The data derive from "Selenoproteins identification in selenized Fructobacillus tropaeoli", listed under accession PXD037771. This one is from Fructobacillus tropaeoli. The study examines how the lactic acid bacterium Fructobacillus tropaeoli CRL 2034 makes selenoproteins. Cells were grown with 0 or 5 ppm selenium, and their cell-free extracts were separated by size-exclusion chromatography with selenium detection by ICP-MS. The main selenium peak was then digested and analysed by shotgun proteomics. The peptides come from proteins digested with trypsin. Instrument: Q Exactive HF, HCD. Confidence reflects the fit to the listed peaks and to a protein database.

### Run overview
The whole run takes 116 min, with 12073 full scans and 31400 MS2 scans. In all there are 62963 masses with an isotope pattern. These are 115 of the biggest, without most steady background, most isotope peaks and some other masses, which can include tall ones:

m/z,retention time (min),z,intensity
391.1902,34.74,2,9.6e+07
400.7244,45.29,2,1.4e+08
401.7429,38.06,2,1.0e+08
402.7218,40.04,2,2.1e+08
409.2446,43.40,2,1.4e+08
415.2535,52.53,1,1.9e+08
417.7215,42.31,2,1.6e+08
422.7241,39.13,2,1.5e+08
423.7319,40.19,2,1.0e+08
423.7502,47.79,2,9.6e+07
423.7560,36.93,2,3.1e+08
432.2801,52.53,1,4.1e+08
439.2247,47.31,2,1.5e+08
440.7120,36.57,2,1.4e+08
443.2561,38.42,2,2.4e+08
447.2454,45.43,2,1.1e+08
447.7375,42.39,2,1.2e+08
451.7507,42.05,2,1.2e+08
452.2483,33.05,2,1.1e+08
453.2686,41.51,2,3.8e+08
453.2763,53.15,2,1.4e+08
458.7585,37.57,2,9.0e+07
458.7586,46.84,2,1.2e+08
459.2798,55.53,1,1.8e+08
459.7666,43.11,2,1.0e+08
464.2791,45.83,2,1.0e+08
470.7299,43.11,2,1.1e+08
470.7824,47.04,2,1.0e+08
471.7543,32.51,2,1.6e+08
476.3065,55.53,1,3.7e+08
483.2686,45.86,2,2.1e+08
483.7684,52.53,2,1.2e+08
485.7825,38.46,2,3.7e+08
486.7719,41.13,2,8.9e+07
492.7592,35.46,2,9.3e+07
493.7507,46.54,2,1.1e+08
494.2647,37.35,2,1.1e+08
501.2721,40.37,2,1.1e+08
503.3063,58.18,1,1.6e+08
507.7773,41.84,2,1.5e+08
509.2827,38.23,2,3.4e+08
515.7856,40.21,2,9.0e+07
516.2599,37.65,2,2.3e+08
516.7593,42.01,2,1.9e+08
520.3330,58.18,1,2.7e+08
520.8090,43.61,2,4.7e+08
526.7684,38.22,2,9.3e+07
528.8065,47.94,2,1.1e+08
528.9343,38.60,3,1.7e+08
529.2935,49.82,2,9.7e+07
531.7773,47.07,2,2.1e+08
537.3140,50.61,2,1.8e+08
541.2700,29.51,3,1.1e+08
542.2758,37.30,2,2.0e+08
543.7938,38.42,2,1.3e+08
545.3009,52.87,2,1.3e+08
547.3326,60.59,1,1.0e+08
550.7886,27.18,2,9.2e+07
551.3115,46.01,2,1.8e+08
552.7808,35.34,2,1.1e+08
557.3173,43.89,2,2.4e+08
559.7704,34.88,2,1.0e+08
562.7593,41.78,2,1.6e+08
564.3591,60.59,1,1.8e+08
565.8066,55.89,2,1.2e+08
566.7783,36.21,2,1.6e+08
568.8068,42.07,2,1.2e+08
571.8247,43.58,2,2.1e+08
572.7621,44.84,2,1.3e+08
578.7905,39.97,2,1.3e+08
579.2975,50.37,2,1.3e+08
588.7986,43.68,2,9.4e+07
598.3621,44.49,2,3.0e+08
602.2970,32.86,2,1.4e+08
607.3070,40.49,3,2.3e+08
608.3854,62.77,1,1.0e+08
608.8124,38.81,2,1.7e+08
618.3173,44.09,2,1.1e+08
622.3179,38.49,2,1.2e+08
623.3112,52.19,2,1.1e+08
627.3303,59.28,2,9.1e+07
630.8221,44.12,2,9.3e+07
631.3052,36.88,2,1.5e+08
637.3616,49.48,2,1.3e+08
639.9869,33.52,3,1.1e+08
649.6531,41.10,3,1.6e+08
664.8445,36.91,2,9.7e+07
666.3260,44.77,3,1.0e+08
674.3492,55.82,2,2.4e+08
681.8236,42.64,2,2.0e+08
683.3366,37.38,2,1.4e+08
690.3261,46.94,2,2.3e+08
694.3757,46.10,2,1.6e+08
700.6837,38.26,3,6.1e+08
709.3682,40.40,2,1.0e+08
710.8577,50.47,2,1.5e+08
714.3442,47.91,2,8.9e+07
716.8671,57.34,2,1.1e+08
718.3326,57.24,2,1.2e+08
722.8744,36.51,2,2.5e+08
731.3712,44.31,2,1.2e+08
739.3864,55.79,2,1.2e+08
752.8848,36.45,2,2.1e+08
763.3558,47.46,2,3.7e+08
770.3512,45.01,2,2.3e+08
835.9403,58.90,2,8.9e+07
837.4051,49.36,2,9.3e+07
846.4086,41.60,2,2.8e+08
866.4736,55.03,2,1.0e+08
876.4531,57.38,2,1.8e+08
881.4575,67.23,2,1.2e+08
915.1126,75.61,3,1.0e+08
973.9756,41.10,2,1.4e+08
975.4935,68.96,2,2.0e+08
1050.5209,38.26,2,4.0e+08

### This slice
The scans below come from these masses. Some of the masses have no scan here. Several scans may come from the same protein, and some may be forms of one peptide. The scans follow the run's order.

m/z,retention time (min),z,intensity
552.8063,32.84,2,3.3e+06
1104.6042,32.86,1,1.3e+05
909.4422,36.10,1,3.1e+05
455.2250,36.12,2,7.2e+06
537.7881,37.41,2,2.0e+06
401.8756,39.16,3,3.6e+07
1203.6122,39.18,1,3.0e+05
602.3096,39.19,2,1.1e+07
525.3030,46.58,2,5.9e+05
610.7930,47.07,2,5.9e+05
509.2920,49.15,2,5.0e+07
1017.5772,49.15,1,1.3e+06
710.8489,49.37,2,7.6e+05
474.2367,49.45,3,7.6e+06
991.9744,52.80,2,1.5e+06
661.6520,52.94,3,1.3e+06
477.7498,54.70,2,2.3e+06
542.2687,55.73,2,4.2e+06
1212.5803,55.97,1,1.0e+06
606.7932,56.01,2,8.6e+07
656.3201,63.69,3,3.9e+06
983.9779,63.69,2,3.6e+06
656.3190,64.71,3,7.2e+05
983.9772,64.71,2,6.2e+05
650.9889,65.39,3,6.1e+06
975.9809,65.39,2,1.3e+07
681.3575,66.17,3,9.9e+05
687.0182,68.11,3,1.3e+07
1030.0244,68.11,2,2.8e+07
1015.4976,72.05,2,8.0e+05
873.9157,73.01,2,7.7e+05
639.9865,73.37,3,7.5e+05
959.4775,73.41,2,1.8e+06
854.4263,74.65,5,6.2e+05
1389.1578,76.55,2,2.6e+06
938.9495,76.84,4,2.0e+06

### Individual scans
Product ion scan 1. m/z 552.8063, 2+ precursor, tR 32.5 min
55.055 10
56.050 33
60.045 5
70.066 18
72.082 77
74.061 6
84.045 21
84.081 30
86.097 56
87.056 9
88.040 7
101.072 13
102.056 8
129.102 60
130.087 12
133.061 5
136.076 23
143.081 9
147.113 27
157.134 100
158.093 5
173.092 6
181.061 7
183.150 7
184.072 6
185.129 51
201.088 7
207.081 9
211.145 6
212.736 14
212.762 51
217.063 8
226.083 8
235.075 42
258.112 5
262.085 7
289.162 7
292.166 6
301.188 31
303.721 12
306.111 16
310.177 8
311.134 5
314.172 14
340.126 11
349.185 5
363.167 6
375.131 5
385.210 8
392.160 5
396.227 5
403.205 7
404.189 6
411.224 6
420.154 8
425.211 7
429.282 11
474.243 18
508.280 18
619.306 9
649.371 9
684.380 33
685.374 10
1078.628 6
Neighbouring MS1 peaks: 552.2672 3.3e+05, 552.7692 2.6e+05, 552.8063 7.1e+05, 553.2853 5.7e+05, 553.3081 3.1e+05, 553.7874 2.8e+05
Top candidate: AIEAAGYKPGK (prob. 99%)
Matched peaks:
70.066,imm(P)
84.045,imm(E-H2O)
84.081,imm(K-NH3)
86.097,imm(L/I)
102.056,imm(E)
129.102,y1-H2O
130.087,y1-NH3
136.076,imm(Y)
147.113,y1
157.134,a2
185.129,b2
301.188,y3
314.172,b3
363.167,int(AAGY)
385.210,b4
396.227,y8^2
429.282,y4
508.280,y10-H2O^2
649.371,y6
Likely co-fragmented peptide: M[Oxidation]SANPIANGGR (2+), giving b2 235.075, y3 289.162, b3 306.111, y4 403.205, b4 420.154, y5 474.243, y7 684.380

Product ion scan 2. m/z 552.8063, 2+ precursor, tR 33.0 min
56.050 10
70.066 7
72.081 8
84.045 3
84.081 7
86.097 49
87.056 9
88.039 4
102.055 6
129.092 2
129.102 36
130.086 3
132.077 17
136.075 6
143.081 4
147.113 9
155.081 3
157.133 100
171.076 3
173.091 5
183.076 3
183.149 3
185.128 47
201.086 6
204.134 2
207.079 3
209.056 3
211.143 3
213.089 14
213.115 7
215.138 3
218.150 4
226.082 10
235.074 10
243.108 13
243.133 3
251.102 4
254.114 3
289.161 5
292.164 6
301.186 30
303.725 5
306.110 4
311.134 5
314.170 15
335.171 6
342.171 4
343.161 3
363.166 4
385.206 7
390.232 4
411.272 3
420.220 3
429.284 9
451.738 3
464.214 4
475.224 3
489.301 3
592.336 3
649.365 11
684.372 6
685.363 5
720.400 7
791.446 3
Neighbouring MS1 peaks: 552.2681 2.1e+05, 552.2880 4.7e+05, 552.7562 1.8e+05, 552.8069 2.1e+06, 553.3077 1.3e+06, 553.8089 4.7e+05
The same precursor as scan 1 and at about the same time. Shared peaks include scan 1's b2, b3, b4, y1, y3, y4 and y6.
Top candidate: AIEAAGYKPGK (prob. 99%)
Matched peaks:
70.066,imm(P)
84.045,imm(E-H2O)
84.081,imm(K-NH3)
86.097,imm(L/I)
102.055,imm(E)
129.102,y1-H2O
130.086,y1-NH3
136.075,imm(Y)
143.081,int(AA)
147.113,y1
155.081,int(PG)
157.133,a2
173.091,int(EA-CO)
183.076,int(EA-H2O)
185.128,b2
201.086,int(EA)
204.134,y2
215.138,int(IE-CO)
243.133,int(IE)
292.164,int(YK)
301.186,y3
314.170,b3
363.166,int(AAGY)
385.206,b4
411.272,y4-H2O
420.220,int(AGYK)
429.284,y4
451.738,y9-H2O^2
592.336,y5
649.365,y6
720.400,y7
791.446,y8

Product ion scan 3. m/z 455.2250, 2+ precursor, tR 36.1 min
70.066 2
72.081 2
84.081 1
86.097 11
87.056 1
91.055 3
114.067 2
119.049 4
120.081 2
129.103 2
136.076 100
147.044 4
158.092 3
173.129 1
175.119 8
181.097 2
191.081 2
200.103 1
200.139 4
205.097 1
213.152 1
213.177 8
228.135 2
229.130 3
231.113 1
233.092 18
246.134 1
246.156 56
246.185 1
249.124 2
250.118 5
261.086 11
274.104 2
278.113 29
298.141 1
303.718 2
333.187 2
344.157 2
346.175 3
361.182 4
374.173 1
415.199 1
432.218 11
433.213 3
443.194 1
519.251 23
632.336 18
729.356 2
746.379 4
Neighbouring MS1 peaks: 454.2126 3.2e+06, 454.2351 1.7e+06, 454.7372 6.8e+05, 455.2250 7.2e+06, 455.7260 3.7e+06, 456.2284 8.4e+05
Top candidate: YNLSADAR (prob. 99%)
Matched peaks:
86.097,imm(L/I)
87.056,imm(N)
136.076,imm(Y)
158.092,y1-NH3
175.119,y1
200.139,int(NL-CO)
228.135,int(NL)
229.130,y2-NH3
246.156,y2
250.118,a2
261.086,b2-NH3
274.104,int(SAD)
278.113,b2
344.157,y3-NH3
361.182,y3
374.173,b3-NH3
432.218,y4
519.251,y5
632.336,y6
729.356,y7-NH3
746.379,y7

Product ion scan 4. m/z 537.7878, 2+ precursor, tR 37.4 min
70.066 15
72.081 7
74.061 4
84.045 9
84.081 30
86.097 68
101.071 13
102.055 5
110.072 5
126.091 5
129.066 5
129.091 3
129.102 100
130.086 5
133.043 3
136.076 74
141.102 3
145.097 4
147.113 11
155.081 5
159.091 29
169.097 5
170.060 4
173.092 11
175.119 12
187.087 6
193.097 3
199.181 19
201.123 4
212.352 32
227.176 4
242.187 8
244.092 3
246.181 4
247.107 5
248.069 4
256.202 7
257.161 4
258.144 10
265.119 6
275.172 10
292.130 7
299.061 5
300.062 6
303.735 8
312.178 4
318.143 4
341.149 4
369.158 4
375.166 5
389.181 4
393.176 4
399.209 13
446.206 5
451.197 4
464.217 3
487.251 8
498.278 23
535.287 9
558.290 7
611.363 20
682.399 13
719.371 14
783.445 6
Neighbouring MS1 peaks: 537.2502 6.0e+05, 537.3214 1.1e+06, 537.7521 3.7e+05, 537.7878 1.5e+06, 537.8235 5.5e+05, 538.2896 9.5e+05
Top candidate: AGYTAIVSHR (prob. 99%)
Matched peaks:
72.081,imm(V)
74.061,imm(T)
86.097,imm(L/I)
101.071,a2
110.072,imm(H)
129.066,b2
136.076,imm(Y)
175.119,y1
292.130,b3
312.178,y2
375.166,b4-H2O
393.176,b4
399.209,y3
446.206,b5-H2O
464.217,b5
498.278,y4
611.363,y5
682.399,y6
783.445,y7

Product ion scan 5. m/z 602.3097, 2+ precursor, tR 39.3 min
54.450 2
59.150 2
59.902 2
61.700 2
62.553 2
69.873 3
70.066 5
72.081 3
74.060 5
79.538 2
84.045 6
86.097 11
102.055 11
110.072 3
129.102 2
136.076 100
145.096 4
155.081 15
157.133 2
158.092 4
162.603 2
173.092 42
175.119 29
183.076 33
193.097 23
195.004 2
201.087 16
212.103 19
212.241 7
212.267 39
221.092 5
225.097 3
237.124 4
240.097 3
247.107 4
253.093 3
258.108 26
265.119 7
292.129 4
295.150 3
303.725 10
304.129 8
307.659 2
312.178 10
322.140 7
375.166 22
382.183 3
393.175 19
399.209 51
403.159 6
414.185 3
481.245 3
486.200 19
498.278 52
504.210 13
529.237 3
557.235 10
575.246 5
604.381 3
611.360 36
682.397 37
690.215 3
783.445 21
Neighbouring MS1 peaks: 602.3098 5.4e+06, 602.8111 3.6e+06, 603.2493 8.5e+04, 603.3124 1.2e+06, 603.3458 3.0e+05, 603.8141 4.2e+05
Compared with scan 4, the neutral mass is about 129.04 Da heavier. The peaks in common include that scan's y1, y2, y3, y4, y5, y6 and y7. Shifted by that mass: scan 4's b2 to 258.108 (b3 here).
Top candidate: EAGYTAIVSHR (prob. 99%)
Matched peaks:
72.081,imm(V)
74.060,imm(T)
84.045,imm(E-H2O)
86.097,imm(L/I)
102.055,a1
110.072,imm(H)
136.076,imm(Y)
158.092,y1-NH3
173.092,a2
175.119,y1
183.076,b2-H2O
193.097,int(GY-CO)
201.087,b2
221.092,int(GY)
225.097,int(SH)
237.124,int(YT-CO)
240.097,b3-H2O
247.107,int(YT-H2O)
258.108,b3
265.119,int(YT)
292.129,int(AGY)
295.150,y2-NH3
304.129,int(GYT-H2O)
312.178,y2
322.140,int(GYT)
382.183,y3-NH3
393.175,int(AGYT)
399.209,y3
403.159,b4-H2O
498.278,y4
504.210,b5-H2O
575.246,b6-H2O
611.360,y5
682.397,y6
783.445,y7

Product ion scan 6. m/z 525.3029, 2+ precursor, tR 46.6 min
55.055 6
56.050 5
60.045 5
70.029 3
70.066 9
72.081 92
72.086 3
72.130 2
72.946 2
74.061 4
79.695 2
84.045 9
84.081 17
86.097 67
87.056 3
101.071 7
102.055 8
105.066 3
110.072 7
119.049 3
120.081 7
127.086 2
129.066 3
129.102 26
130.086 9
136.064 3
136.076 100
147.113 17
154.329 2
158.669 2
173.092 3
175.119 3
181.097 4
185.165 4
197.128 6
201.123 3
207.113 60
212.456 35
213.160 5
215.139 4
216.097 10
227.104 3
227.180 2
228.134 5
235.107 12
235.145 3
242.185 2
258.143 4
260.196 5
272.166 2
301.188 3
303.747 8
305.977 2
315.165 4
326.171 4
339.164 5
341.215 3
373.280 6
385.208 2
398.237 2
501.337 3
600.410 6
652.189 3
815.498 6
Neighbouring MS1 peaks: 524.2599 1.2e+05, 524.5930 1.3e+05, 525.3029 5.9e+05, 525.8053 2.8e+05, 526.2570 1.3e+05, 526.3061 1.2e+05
Top candidate: AYSQVQLIK (prob. 99%)
Matched peaks:
60.045,imm(S)
72.081,imm(V)
84.045,imm(Q-NH3)
84.081,imm(K-NH3)
86.097,imm(L/I)
101.071,imm(Q)
129.102,y1-H2O
130.086,y1-NH3
136.076,imm(Y)
147.113,y1
207.113,a2
216.097,int(SQ)
228.134,int(QV)
235.107,b2
242.185,y2-H2O
260.196,y2
315.165,int(SQV)
341.215,int(VQL)
373.280,y3
501.337,y4
600.410,y5
815.498,y7

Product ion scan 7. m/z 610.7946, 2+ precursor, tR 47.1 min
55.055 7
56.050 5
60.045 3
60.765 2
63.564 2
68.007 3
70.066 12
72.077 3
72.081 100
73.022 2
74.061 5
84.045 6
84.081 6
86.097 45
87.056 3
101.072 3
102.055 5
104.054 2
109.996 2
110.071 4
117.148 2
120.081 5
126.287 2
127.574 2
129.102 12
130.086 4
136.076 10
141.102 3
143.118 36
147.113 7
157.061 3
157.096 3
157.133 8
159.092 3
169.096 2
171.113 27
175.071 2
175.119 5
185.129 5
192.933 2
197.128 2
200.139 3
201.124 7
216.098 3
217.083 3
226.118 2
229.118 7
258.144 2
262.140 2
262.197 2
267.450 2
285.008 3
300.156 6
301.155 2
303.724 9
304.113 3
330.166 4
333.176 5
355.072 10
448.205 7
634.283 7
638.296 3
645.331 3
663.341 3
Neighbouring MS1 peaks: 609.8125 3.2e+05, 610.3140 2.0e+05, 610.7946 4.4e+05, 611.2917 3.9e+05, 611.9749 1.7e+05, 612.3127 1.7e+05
Top candidate: VASSELWDADK (prob. 99%)
Matched peaks:
60.045,imm(S)
72.081,imm(V)
84.045,imm(E-H2O)
84.081,imm(K-NH3)
86.097,imm(L/I)
102.055,imm(E)
129.102,y1-H2O
130.086,y1-NH3
143.118,a2
147.113,y1
157.061,int(SS-H2O)
159.092,imm(W)
171.113,b2
175.071,int(SS)
217.083,int(SE)
258.144,b3
262.140,y2
304.113,int(SSE)
330.166,int(SEL)
333.176,y3
448.205,y4
634.283,y5

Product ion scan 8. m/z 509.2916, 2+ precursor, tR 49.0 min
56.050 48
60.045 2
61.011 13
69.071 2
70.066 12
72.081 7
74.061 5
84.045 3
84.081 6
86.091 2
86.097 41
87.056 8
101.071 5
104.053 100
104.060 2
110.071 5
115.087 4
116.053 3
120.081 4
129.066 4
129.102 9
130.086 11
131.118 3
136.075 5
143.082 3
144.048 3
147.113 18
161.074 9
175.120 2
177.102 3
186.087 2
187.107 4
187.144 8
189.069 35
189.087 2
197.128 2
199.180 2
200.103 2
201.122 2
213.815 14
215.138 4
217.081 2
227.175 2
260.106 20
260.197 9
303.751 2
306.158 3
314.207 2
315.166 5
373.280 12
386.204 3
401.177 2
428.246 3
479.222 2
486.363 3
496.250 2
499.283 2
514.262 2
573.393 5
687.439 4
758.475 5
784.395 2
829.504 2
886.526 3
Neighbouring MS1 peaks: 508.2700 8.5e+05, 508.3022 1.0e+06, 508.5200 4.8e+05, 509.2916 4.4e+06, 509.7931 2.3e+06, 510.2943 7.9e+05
Top candidate: MGAANSILIK (prob. 99%)
Matched peaks:
60.045,imm(S)
84.081,imm(K-NH3)
86.097,imm(L/I)
87.056,imm(N)
101.071,int(GA-CO)
104.053,imm(M)
115.087,int(AA-CO)
129.066,int(GA)
129.102,y1-H2O
130.086,y1-NH3
143.082,int(AA)
147.113,y1
161.074,a2
186.087,int(AN)
189.069,b2
199.180,int(IL-CO)
200.103,int(GAA)
201.122,int(SI)
227.175,int(IL)
260.106,b3
260.197,y2
314.207,int(SIL)
315.166,int(NSI)
373.280,y3
386.204,int(ANSI)
486.363,y4
573.393,y5
687.439,y6
758.475,y7
886.526,y9

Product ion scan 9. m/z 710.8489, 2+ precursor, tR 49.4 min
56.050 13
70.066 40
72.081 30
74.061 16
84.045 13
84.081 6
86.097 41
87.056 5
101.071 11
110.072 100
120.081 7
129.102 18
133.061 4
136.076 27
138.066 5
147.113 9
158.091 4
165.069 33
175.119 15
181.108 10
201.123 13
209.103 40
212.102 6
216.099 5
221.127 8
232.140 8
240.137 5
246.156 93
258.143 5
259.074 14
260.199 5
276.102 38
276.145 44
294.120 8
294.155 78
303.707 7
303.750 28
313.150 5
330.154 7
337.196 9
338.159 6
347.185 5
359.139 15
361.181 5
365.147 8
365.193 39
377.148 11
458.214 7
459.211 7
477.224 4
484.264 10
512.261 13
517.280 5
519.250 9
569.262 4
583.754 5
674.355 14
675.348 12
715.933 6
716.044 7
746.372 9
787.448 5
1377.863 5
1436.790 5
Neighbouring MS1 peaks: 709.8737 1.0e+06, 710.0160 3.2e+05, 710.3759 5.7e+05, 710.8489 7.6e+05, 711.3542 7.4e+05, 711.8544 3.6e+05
Compared with scan 3, this peptide measures about 511.25 Da heavier. The peaks in common include scan 3's y1, y2, y3, y5 and y7.
Top candidate: GVHAFYNLSADAR (prob. 99%)
Matched peaks:
72.081,imm(V)
86.097,imm(L/I)
87.056,imm(N)
110.072,imm(H)
120.081,imm(F)
129.102,a2
136.076,imm(Y)
158.091,y1-NH3
175.119,y1
181.108,int(HA-CO)
201.123,int(LS)
209.103,int(HA)
246.156,y2
276.145,b3-H2O
294.155,b3
337.196,a4
347.185,b4-H2O
361.181,y3
365.193,b4
484.264,a5
512.261,b5
519.250,y5
746.372,y7

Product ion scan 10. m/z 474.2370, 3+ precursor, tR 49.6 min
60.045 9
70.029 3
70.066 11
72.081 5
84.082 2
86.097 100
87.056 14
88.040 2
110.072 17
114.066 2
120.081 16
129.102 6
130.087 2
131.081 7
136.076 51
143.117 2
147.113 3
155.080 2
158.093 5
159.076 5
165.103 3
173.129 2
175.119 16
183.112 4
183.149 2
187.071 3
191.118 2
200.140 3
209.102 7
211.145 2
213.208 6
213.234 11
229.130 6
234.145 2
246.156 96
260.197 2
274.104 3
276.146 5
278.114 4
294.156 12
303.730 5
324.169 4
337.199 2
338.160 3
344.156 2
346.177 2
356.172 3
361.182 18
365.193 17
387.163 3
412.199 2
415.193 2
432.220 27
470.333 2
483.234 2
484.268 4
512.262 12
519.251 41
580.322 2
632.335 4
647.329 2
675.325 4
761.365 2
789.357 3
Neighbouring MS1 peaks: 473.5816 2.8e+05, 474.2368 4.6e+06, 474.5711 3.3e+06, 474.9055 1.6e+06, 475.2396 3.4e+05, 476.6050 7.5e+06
The same neutral mass as scan 9, in a different charge state and at about the same time. Recurring here: scan 9's b3, b4, b5, y1, y2, y3 and y5.
Top candidate: GVHAFYNLSADAR (prob. 99%)
Matched peaks:
60.045,imm(S)
72.081,imm(V)
86.097,imm(L/I)
87.056,imm(N)
88.040,imm(D)
110.072,imm(H)
120.081,imm(F)
129.102,a2
131.081,int(SA-CO)
136.076,imm(Y)
158.093,y1-NH3
159.076,int(SA)
175.119,y1
187.071,int(AD)
209.102,int(HA)
229.130,y2-NH3
246.156,y2
274.104,int(SAD)
276.146,b3-H2O
278.114,int(YN)
294.156,b3
337.199,a4
344.156,y3-NH3
356.172,int(HAF)
361.182,y3
365.193,b4
415.193,y4-NH3
432.220,y4
484.268,a5
512.262,b5
519.251,y5
632.335,y6
647.329,a6
675.325,b6

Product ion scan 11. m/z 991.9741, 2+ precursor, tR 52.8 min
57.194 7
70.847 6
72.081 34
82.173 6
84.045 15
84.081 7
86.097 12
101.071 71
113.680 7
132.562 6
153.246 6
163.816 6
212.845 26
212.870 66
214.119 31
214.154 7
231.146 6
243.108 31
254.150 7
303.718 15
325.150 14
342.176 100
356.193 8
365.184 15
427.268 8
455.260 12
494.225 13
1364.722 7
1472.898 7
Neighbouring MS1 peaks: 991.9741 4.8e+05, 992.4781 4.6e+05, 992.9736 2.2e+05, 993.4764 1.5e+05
Top candidate: VNQIGTLSETM[Oxidation]DAIEM[Oxidation]AK (prob. 90%)
Matched peaks:
72.081,imm(V)
84.045,imm(E-H2O)
84.081,imm(K-NH3)
86.097,imm(L/I)
101.071,imm(Q)
214.119,b2
243.108,int(NQ)
325.150,b3-NH3
342.176,b3
356.193,int(NQI)
365.184,y3
427.268,a4
455.260,b4
494.225,y4

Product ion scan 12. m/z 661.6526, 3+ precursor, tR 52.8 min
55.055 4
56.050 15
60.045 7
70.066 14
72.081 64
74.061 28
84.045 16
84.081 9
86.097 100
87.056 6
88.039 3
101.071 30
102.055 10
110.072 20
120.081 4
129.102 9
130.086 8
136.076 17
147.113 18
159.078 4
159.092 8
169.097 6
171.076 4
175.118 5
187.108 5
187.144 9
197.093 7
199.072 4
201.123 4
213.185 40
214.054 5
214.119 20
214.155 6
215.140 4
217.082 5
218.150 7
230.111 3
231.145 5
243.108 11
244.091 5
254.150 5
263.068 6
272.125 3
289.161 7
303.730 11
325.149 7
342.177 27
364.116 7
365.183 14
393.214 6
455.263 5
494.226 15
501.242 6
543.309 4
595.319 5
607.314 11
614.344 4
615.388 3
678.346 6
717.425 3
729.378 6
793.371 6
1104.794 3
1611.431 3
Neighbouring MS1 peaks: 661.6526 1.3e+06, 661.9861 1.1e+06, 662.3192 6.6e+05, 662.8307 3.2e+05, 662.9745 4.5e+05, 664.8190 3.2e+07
Same neutral mass as scan 11, in a different charge state and at about the same time. The peaks in common include that scan's b2, b3, b4, y3 and y4.
Top candidate: VNQIGTLSETM[Oxidation]DAIEM[Oxidation]AK (prob. 99%)
Matched peaks:
60.045,imm(S)
72.081,imm(V)
74.061,y1^2
84.045,imm(E-H2O)
84.081,imm(K-NH3)
86.097,imm(L/I)
87.056,imm(N)
88.039,imm(D)
101.071,imm(Q)
102.055,imm(E)
129.102,y1-H2O
130.086,y1-NH3
147.113,y1
159.078,int(GT)
187.144,int(TL-CO)
197.093,b2-NH3
199.072,int(SE-H2O)
201.123,y2-NH3
214.119,b2
215.140,int(TL)
217.082,int(SE)
218.150,y2
243.108,int(NQ)
263.068,int(M[Oxidation]D)
325.149,b3-NH3
342.177,b3
364.116,int(TM[Oxidation]D)
365.183,y3
455.263,b4
494.226,y4
543.309,y5-CH4SO
595.319,b6-H2O
607.314,y5
678.346,y6
729.378,y7-CH4SO
793.371,y7

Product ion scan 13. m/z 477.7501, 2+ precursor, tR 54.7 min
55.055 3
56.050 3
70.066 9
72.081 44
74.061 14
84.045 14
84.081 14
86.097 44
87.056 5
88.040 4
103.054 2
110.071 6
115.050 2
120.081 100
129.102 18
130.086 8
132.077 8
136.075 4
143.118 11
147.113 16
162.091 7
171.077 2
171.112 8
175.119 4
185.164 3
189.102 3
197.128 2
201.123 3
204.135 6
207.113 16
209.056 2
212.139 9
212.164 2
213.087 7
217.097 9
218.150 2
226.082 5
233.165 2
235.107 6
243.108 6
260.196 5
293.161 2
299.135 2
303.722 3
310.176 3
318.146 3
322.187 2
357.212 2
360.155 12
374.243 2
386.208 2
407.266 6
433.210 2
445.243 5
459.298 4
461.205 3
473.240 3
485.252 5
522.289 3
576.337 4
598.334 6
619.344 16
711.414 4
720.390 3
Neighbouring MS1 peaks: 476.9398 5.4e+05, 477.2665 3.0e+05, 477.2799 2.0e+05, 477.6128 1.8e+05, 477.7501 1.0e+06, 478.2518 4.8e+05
Top candidate: FSTPDFIK (prob. 99%)
Matched peaks:
70.066,imm(P)
74.061,imm(T)
84.081,imm(K-NH3)
86.097,imm(L/I)
88.040,imm(D)
120.081,imm(F)
129.102,y1-H2O
130.086,y1-NH3
147.113,y1
207.113,a2
213.087,int(PD)
217.097,b2-H2O
235.107,b2
260.196,y2
310.176,y5^2
318.146,b3-H2O
360.155,int(PDF)
407.266,y3
433.210,b4
461.205,int(TPDF)
473.240,int(PDFI)
522.289,y4
619.344,y5
720.390,y6

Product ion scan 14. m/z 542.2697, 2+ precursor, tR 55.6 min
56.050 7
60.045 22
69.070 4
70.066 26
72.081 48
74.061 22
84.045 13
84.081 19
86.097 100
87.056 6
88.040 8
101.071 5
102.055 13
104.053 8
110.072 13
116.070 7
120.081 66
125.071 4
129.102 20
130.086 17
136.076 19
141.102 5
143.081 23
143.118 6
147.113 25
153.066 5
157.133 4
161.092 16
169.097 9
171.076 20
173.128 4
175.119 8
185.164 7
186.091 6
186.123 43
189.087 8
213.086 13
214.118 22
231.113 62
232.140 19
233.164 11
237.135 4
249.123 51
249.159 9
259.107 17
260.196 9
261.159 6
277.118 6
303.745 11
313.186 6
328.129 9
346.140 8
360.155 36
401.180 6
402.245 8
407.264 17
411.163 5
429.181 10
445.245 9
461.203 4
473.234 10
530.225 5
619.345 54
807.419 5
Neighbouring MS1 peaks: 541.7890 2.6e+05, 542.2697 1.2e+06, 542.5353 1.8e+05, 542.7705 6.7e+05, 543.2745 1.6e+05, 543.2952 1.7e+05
Compared with scan 13, this peptide measures about 129.04 Da heavier. Shared peaks include scan 13's y1, y2, y3 and y5.
Top candidate: EFSTPDFIK (prob. 99%)
Matched peaks:
60.045,imm(S)
70.066,imm(P)
74.061,imm(T)
84.045,imm(E-H2O)
84.081,imm(K-NH3)
86.097,imm(L/I)
88.040,imm(D)
102.055,a1
120.081,imm(F)
129.102,y1-H2O
130.086,y1-NH3
147.113,y1
249.123,a2
259.107,b2-H2O
260.196,y2
277.118,b2
346.140,b3-H2O
360.155,int(PDF)
407.264,y3
461.203,int(TPDF)
619.345,y5
807.419,y7

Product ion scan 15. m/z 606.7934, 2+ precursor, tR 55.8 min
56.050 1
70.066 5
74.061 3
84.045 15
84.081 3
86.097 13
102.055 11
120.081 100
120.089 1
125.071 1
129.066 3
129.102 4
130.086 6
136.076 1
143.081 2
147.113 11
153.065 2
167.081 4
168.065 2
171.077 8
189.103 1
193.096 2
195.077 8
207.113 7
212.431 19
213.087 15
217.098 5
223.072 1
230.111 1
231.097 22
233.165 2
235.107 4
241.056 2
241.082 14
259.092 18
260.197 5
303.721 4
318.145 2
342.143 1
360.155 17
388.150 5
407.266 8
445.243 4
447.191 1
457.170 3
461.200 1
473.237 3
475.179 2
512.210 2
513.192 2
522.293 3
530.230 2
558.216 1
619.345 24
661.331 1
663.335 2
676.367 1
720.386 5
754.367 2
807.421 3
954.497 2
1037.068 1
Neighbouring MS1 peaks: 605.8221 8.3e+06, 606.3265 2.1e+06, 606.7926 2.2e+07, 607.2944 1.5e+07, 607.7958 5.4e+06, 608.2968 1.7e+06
Against scan 14, this peptide measures about 129.05 Da heavier. Shared peaks include that scan's y1, y2, y3, y5 and y7.
Top candidate: EEFSTPDFIK (prob. 99%)
Matched peaks:
70.066,imm(P)
74.061,imm(T)
84.045,imm(E-H2O)
84.081,imm(K-NH3)
86.097,imm(L/I)
102.055,a1
120.081,imm(F)
129.102,y1-H2O
130.086,y1-NH3
147.113,y1
207.113,int(FS-CO)
213.087,int(PD)
217.098,int(FS-H2O)
231.097,a2
235.107,int(FS)
241.082,b2-H2O
259.092,b2
260.197,y2
360.155,int(PDF)
388.150,b3-H2O
407.266,y3
461.200,int(TPDF)
473.237,int(PDFI)
475.179,b4-H2O
522.293,y4
619.345,y5
720.386,y6
807.421,y7
954.497,y8

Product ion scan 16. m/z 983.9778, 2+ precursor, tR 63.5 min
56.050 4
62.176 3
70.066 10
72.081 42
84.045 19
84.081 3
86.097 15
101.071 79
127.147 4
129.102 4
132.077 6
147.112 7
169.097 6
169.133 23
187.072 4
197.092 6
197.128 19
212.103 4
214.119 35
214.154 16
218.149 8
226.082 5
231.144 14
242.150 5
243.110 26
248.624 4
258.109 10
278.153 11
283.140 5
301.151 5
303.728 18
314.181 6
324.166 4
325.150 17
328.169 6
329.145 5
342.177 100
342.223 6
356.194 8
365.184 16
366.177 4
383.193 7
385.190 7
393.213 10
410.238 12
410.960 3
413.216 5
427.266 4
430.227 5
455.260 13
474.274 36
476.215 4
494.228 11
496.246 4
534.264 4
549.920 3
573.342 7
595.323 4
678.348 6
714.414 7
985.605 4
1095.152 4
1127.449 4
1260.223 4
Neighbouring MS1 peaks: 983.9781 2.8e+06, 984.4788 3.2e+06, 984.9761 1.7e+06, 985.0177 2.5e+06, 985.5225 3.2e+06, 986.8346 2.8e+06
Against scan 11, this peptide measures about 15.99 Da lighter. Shared peaks include that scan's b2, b3, b4, y3 and y4.
Top candidate: VNQIGTLSETMDAIEM[Oxidation]AK (prob. 90%)
Matched peaks:
72.081,imm(V)
84.045,imm(E-H2O)
84.081,imm(K-NH3)
86.097,imm(L/I)
101.071,imm(Q)
129.102,y1-H2O
147.112,y1
197.092,b2-NH3
214.119,b2
218.149,y2
314.181,a3
324.166,b3-H2O
325.150,b3-NH3
342.177,b3
356.194,int(NQI)
365.184,y3
413.216,int(NQIG)
427.266,a4
430.227,y4-CH4SO
455.260,b4
476.215,y4-H2O
494.228,y4
595.323,b6-H2O
678.348,y6

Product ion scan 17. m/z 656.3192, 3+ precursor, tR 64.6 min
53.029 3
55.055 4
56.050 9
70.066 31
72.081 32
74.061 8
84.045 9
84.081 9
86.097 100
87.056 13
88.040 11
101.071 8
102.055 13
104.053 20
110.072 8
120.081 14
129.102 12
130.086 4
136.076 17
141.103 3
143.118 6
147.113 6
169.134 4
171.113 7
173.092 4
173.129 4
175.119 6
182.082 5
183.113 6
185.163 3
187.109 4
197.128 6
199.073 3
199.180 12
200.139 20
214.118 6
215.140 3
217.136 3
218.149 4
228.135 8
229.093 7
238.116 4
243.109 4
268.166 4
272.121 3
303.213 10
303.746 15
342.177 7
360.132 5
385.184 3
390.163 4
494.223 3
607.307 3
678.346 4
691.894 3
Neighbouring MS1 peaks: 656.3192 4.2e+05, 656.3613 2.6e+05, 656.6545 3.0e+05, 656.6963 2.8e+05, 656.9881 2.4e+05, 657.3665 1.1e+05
The same neutral mass as scan 16, at another charge. Shared peaks include scan 16's b2, b3, y1, y2, y4 and y6.
Top candidate: VNQIGTLSETMDAIEM[Oxidation]AK (prob. 90%)
Matched peaks:
72.081,imm(V)
74.061,y1^2
84.045,imm(E-H2O)
84.081,imm(K-NH3)
86.097,imm(L/I)
87.056,imm(N)
88.040,imm(D)
101.071,imm(Q)
102.055,imm(E)
104.053,imm(M)
129.102,y1-H2O
130.086,y1-NH3
147.113,y1
200.139,y2-H2O
214.118,b2
218.149,y2
342.177,b3
494.223,y4
607.307,y5
678.346,y6

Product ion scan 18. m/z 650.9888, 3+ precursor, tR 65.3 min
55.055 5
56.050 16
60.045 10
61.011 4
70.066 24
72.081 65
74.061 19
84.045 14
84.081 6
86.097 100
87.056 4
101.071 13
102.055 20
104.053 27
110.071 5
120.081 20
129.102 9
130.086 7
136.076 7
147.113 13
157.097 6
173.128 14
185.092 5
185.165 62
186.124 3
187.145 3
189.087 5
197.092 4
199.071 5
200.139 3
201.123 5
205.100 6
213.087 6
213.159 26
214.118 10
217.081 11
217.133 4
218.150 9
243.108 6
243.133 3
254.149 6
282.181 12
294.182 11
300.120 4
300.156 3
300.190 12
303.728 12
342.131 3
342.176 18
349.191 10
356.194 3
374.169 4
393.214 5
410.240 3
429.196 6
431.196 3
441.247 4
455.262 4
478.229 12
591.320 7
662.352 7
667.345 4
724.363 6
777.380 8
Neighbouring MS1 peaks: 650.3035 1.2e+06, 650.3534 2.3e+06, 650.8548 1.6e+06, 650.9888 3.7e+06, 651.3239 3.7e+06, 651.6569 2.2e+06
Relative to scan 17, this peptide measures about 15.99 Da lighter. Recurring here: that scan's b2, b3, y1, y1^2 and y2. Moved by the same mass: scan 17's y4 to 478.229, y5 to 591.320, y6 to 662.352.
Top candidate: VNQIGTLSETMDAIEMAK (prob. 99%)
Matched peaks:
60.045,imm(S)
72.081,imm(V)
74.061,y1^2
84.045,imm(E-H2O)
84.081,imm(K-NH3)
86.097,imm(L/I)
87.056,imm(N)
101.071,imm(Q)
102.055,imm(E)
104.053,imm(M)
129.102,y1-H2O
130.086,y1-NH3
147.113,y1
186.124,a2
189.087,int(SE-CO)
197.092,b2-NH3
199.071,int(SE-H2O)
200.139,y2-H2O
201.123,y2-NH3
214.118,b2
217.081,int(SE)
218.150,y2
243.108,int(NQ)
243.133,int(IE)
300.156,int(DAI)
342.176,b3
349.191,y3
356.194,int(NQI)
429.196,int(DAIE)
431.196,int(MDAI)
455.262,b4
478.229,y4
591.320,y5
662.352,y6
777.380,y7

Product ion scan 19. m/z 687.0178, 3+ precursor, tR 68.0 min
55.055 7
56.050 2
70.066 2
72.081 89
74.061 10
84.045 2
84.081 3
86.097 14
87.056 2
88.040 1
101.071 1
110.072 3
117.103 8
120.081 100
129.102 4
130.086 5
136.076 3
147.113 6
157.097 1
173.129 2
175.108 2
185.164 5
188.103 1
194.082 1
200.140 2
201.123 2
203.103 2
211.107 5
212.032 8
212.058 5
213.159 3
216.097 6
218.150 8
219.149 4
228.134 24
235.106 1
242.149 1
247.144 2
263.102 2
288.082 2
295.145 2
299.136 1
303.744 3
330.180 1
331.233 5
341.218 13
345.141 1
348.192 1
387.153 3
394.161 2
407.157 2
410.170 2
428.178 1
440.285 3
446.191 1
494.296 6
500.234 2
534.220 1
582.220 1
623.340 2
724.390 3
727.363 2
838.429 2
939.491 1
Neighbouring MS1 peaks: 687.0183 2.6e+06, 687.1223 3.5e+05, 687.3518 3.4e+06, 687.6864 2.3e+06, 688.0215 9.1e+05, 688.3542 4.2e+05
Top candidate: VQLVGDDFFVTNTEYLAK (prob. 99%)
Matched peaks:
72.081,imm(V)
74.061,y1^2
84.045,imm(E-H2O)
84.081,imm(K-NH3)
86.097,imm(L/I)
87.056,imm(N)
88.040,imm(D)
101.071,imm(Q)
120.081,imm(F)
129.102,y1-H2O
130.086,y1-NH3
136.076,imm(Y)
147.113,y1
157.097,int(VG)
185.164,int(LV-CO)
188.103,int(TN-CO)
200.140,a2
201.123,y2-NH3
211.107,b2-NH3
213.159,int(LV)
216.097,int(TN)
218.150,y2
219.149,int(FV-CO)
228.134,b2
235.106,int(DF-CO)
242.149,int(QL)
247.144,int(FV)
263.102,int(DF)
288.082,int(GDD)
295.145,int(FF)
330.180,int(FVT-H2O)
331.233,y3
341.218,b3
345.141,int(NTE)
348.192,int(FVT)
387.153,int(VGDD)
394.161,int(TEY)
410.170,int(DFF)
440.285,b4
446.191,int(TNTE)
494.296,y4
623.340,y5
724.390,y6
727.363,b7
838.429,y7

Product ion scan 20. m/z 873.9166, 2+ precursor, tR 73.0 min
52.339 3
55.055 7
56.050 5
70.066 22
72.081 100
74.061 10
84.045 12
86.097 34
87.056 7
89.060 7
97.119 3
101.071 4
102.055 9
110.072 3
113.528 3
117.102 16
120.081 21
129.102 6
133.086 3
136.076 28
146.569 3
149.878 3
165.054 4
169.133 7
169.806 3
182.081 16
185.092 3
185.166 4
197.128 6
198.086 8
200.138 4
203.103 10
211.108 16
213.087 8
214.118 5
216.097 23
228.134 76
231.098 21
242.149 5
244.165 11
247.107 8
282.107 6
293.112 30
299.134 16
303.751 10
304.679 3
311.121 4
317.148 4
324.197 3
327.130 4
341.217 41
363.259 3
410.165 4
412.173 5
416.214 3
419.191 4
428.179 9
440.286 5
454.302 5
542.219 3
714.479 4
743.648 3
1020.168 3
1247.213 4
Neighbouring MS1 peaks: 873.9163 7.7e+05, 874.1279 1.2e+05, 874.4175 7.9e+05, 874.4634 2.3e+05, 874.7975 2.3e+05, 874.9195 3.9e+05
Relative to scan 19, the neutral mass is about 312.21 Da lighter. The peaks in common include that scan's b2, b3 and b4. Shifted by that mass: scan 19's y4 to 182.081 (y1 here), y5 to 311.121 (y2 here), y6 to 412.173 (y3 here).
Top candidate: VQLVGDDFFVTNTEY (prob. 80%)
Matched peaks:
72.081,imm(V)
74.061,imm(T)
84.045,imm(E-H2O)
86.097,imm(L/I)
87.056,imm(N)
101.071,imm(Q)
102.055,imm(E)
120.081,imm(F)
136.076,imm(Y)
182.081,y1
198.086,int(TN-H2O)
200.138,a2
203.103,int(TE-CO)
211.108,b2-NH3
213.087,int(TE-H2O)
216.097,int(TN)
228.134,b2
231.098,int(TE)
242.149,int(QL)
293.112,y2-H2O
311.121,y2
341.217,b3
412.173,y3
416.214,int(VTNT)
440.286,b4

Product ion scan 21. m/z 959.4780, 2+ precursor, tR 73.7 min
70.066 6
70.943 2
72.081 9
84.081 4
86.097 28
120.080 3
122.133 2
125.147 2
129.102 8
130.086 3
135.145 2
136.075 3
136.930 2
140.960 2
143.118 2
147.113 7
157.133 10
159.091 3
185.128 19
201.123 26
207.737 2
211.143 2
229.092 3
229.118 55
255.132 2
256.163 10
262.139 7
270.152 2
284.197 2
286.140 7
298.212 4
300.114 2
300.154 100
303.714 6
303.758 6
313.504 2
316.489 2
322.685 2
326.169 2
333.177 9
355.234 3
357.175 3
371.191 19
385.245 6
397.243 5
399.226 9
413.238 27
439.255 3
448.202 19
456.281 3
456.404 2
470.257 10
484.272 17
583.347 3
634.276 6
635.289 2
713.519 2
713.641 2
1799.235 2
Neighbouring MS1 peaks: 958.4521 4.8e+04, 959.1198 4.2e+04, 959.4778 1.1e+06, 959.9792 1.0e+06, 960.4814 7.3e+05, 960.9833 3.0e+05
Against scan 7, the neutral mass is about 697.37 Da heavier. Recurring here: that scan's y1, y2, y3, y4 and y5.
Top candidate: DIAIAVDVASSELWDADK (prob. 99%)
Matched peaks:
72.081,imm(V)
84.081,imm(K-NH3)
86.097,imm(L/I)
129.102,y1-H2O
130.086,y1-NH3
147.113,y1
157.133,int(IA-CO)
159.091,imm(W)
185.128,int(IA)
201.123,a2
229.118,b2
256.163,int(AIA)
262.139,y2
284.197,int(IAV)
286.140,int(AVD)
298.212,int(IAI)
300.154,b3
333.177,y3
355.234,int(AIAV)
385.245,a4
413.238,b4
448.202,y4
456.281,a5
484.272,b5
583.347,b6
634.276,y5

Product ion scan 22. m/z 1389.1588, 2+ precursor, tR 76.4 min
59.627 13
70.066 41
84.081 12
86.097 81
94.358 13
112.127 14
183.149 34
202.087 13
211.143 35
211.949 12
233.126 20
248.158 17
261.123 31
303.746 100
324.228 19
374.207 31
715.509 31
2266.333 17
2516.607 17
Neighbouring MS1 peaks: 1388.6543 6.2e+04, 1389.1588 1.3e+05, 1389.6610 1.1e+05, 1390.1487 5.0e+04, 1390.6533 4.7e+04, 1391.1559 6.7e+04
Top candidate: YPIISIEDPIDENNWDDWAEITK as its M+1 isotope (prob. 60%)
Matched peaks:
70.066,imm(P)
84.081,imm(K-NH3)
86.097,imm(L/I)
183.149,int(PI-CO)
211.143,int(PI)
233.126,a2
248.158,y2
261.123,b2
324.228,int(PII)
374.207,b3

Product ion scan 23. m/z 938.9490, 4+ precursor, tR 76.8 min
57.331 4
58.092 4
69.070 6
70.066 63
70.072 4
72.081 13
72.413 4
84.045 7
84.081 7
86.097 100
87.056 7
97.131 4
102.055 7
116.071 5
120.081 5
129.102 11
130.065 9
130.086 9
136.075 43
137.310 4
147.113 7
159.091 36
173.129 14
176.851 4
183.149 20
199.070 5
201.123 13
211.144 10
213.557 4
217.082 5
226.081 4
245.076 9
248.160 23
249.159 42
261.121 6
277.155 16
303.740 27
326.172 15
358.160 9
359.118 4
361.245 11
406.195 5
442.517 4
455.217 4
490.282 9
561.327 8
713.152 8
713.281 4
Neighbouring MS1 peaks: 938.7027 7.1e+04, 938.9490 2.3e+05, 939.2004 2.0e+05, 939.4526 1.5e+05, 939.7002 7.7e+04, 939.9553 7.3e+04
Top candidate: YLEDLADRYPIISIEDPIDENNWDDWAEITK as its M+1 isotope (prob. 60%)
Matched peaks:
70.066,imm(P)
84.045,imm(E-H2O)
84.081,imm(K-NH3)
86.097,imm(L/I)
87.056,imm(N)
102.055,imm(E)
116.071,y2-NH3^2
129.102,y1-H2O
130.086,y1-NH3
136.075,imm(Y)
147.113,y1
159.091,imm(W)
173.129,int(IS-CO)
183.149,int(PI-CO)
201.123,int(IS)
211.144,int(PI)
217.082,int(ED-CO)
245.076,int(ED)
248.160,y2
249.159,a2
261.121,int(YP)
277.155,b2
326.172,int(DPI)
358.160,int(LED)
359.118,int(DEN)
361.245,y3
406.195,b3
455.217,int(IEDP)
490.282,y4
561.327,y5

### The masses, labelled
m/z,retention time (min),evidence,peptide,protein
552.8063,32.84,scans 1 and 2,AIEAAGYKPGK,eno
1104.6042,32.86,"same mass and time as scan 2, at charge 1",AIEAAGYKPGK,eno
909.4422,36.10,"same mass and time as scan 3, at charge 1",YNLSADAR,eno
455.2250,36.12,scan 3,YNLSADAR,eno
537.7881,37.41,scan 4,AGYTAIVSHR,eno
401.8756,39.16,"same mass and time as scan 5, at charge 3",EAGYTAIVSHR,eno
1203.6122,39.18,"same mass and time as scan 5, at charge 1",EAGYTAIVSHR,eno
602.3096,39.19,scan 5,EAGYTAIVSHR,eno
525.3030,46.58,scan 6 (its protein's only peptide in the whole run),AYSQVQLIK,tilS (rests on one peptide)
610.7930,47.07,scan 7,VASSELWDADK,eno
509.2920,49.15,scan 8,MGAANSILIK,eno
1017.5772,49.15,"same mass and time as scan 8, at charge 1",MGAANSILIK,eno
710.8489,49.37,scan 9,GVHAFYNLSADAR,eno
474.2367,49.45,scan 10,GVHAFYNLSADAR,eno
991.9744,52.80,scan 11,VNQIGTLSETM[Oxidation]DAIEM[Oxidation]AK,eno
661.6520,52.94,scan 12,VNQIGTLSETM[Oxidation]DAIEM[Oxidation]AK,eno
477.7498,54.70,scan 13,FSTPDFIK,eno
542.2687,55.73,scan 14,EFSTPDFIK,eno
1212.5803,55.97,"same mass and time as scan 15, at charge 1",EEFSTPDFIK,eno
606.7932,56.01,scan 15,EEFSTPDFIK,eno
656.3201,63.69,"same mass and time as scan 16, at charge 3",VNQIGTLSETMDAIEM[Oxidation]AK,eno
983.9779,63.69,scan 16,VNQIGTLSETMDAIEM[Oxidation]AK,eno
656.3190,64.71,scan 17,VNQIGTLSETMDAIEM[Oxidation]AK,eno
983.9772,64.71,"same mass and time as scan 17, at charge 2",VNQIGTLSETMDAIEM[Oxidation]AK,eno
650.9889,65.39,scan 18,VNQIGTLSETMDAIEMAK,eno
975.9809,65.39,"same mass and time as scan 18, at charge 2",VNQIGTLSETMDAIEMAK,eno
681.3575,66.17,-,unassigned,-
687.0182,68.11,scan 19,VQLVGDDFFVTNTEYLAK,eno
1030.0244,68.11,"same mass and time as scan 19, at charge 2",VQLVGDDFFVTNTEYLAK,eno
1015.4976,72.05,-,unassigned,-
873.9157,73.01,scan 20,VQLVGDDFFVTNTEY (uncertain),"eno, if the peptide is right"
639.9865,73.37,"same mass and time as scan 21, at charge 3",DIAIAVDVASSELWDADK,eno
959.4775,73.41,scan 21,DIAIAVDVASSELWDADK,eno
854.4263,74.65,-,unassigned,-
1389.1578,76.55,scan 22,YPIISIEDPIDENNWDDWAEITK as its M+1 isotope (uncertain),"eno, if the peptide is right"
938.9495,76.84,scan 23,YLEDLADRYPIISIEDPIDENNWDDWAEITK as its M+1 isotope (uncertain),"eno, if the peptide is right"

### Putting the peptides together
- Scans 1, 2, 3, 4, 5, 7, 8, 9, 10, 11, 12, 13, 14, 15, 16, 17, 18, 19 and 21: 13 peptides of Enolase (eno, A0A3F3HFR4). These scans cover residues 226-254, 265-274, 311-328, 332-370 and 423-435 of its 441 residues. Scans 20, 22 and 23 may belong here too.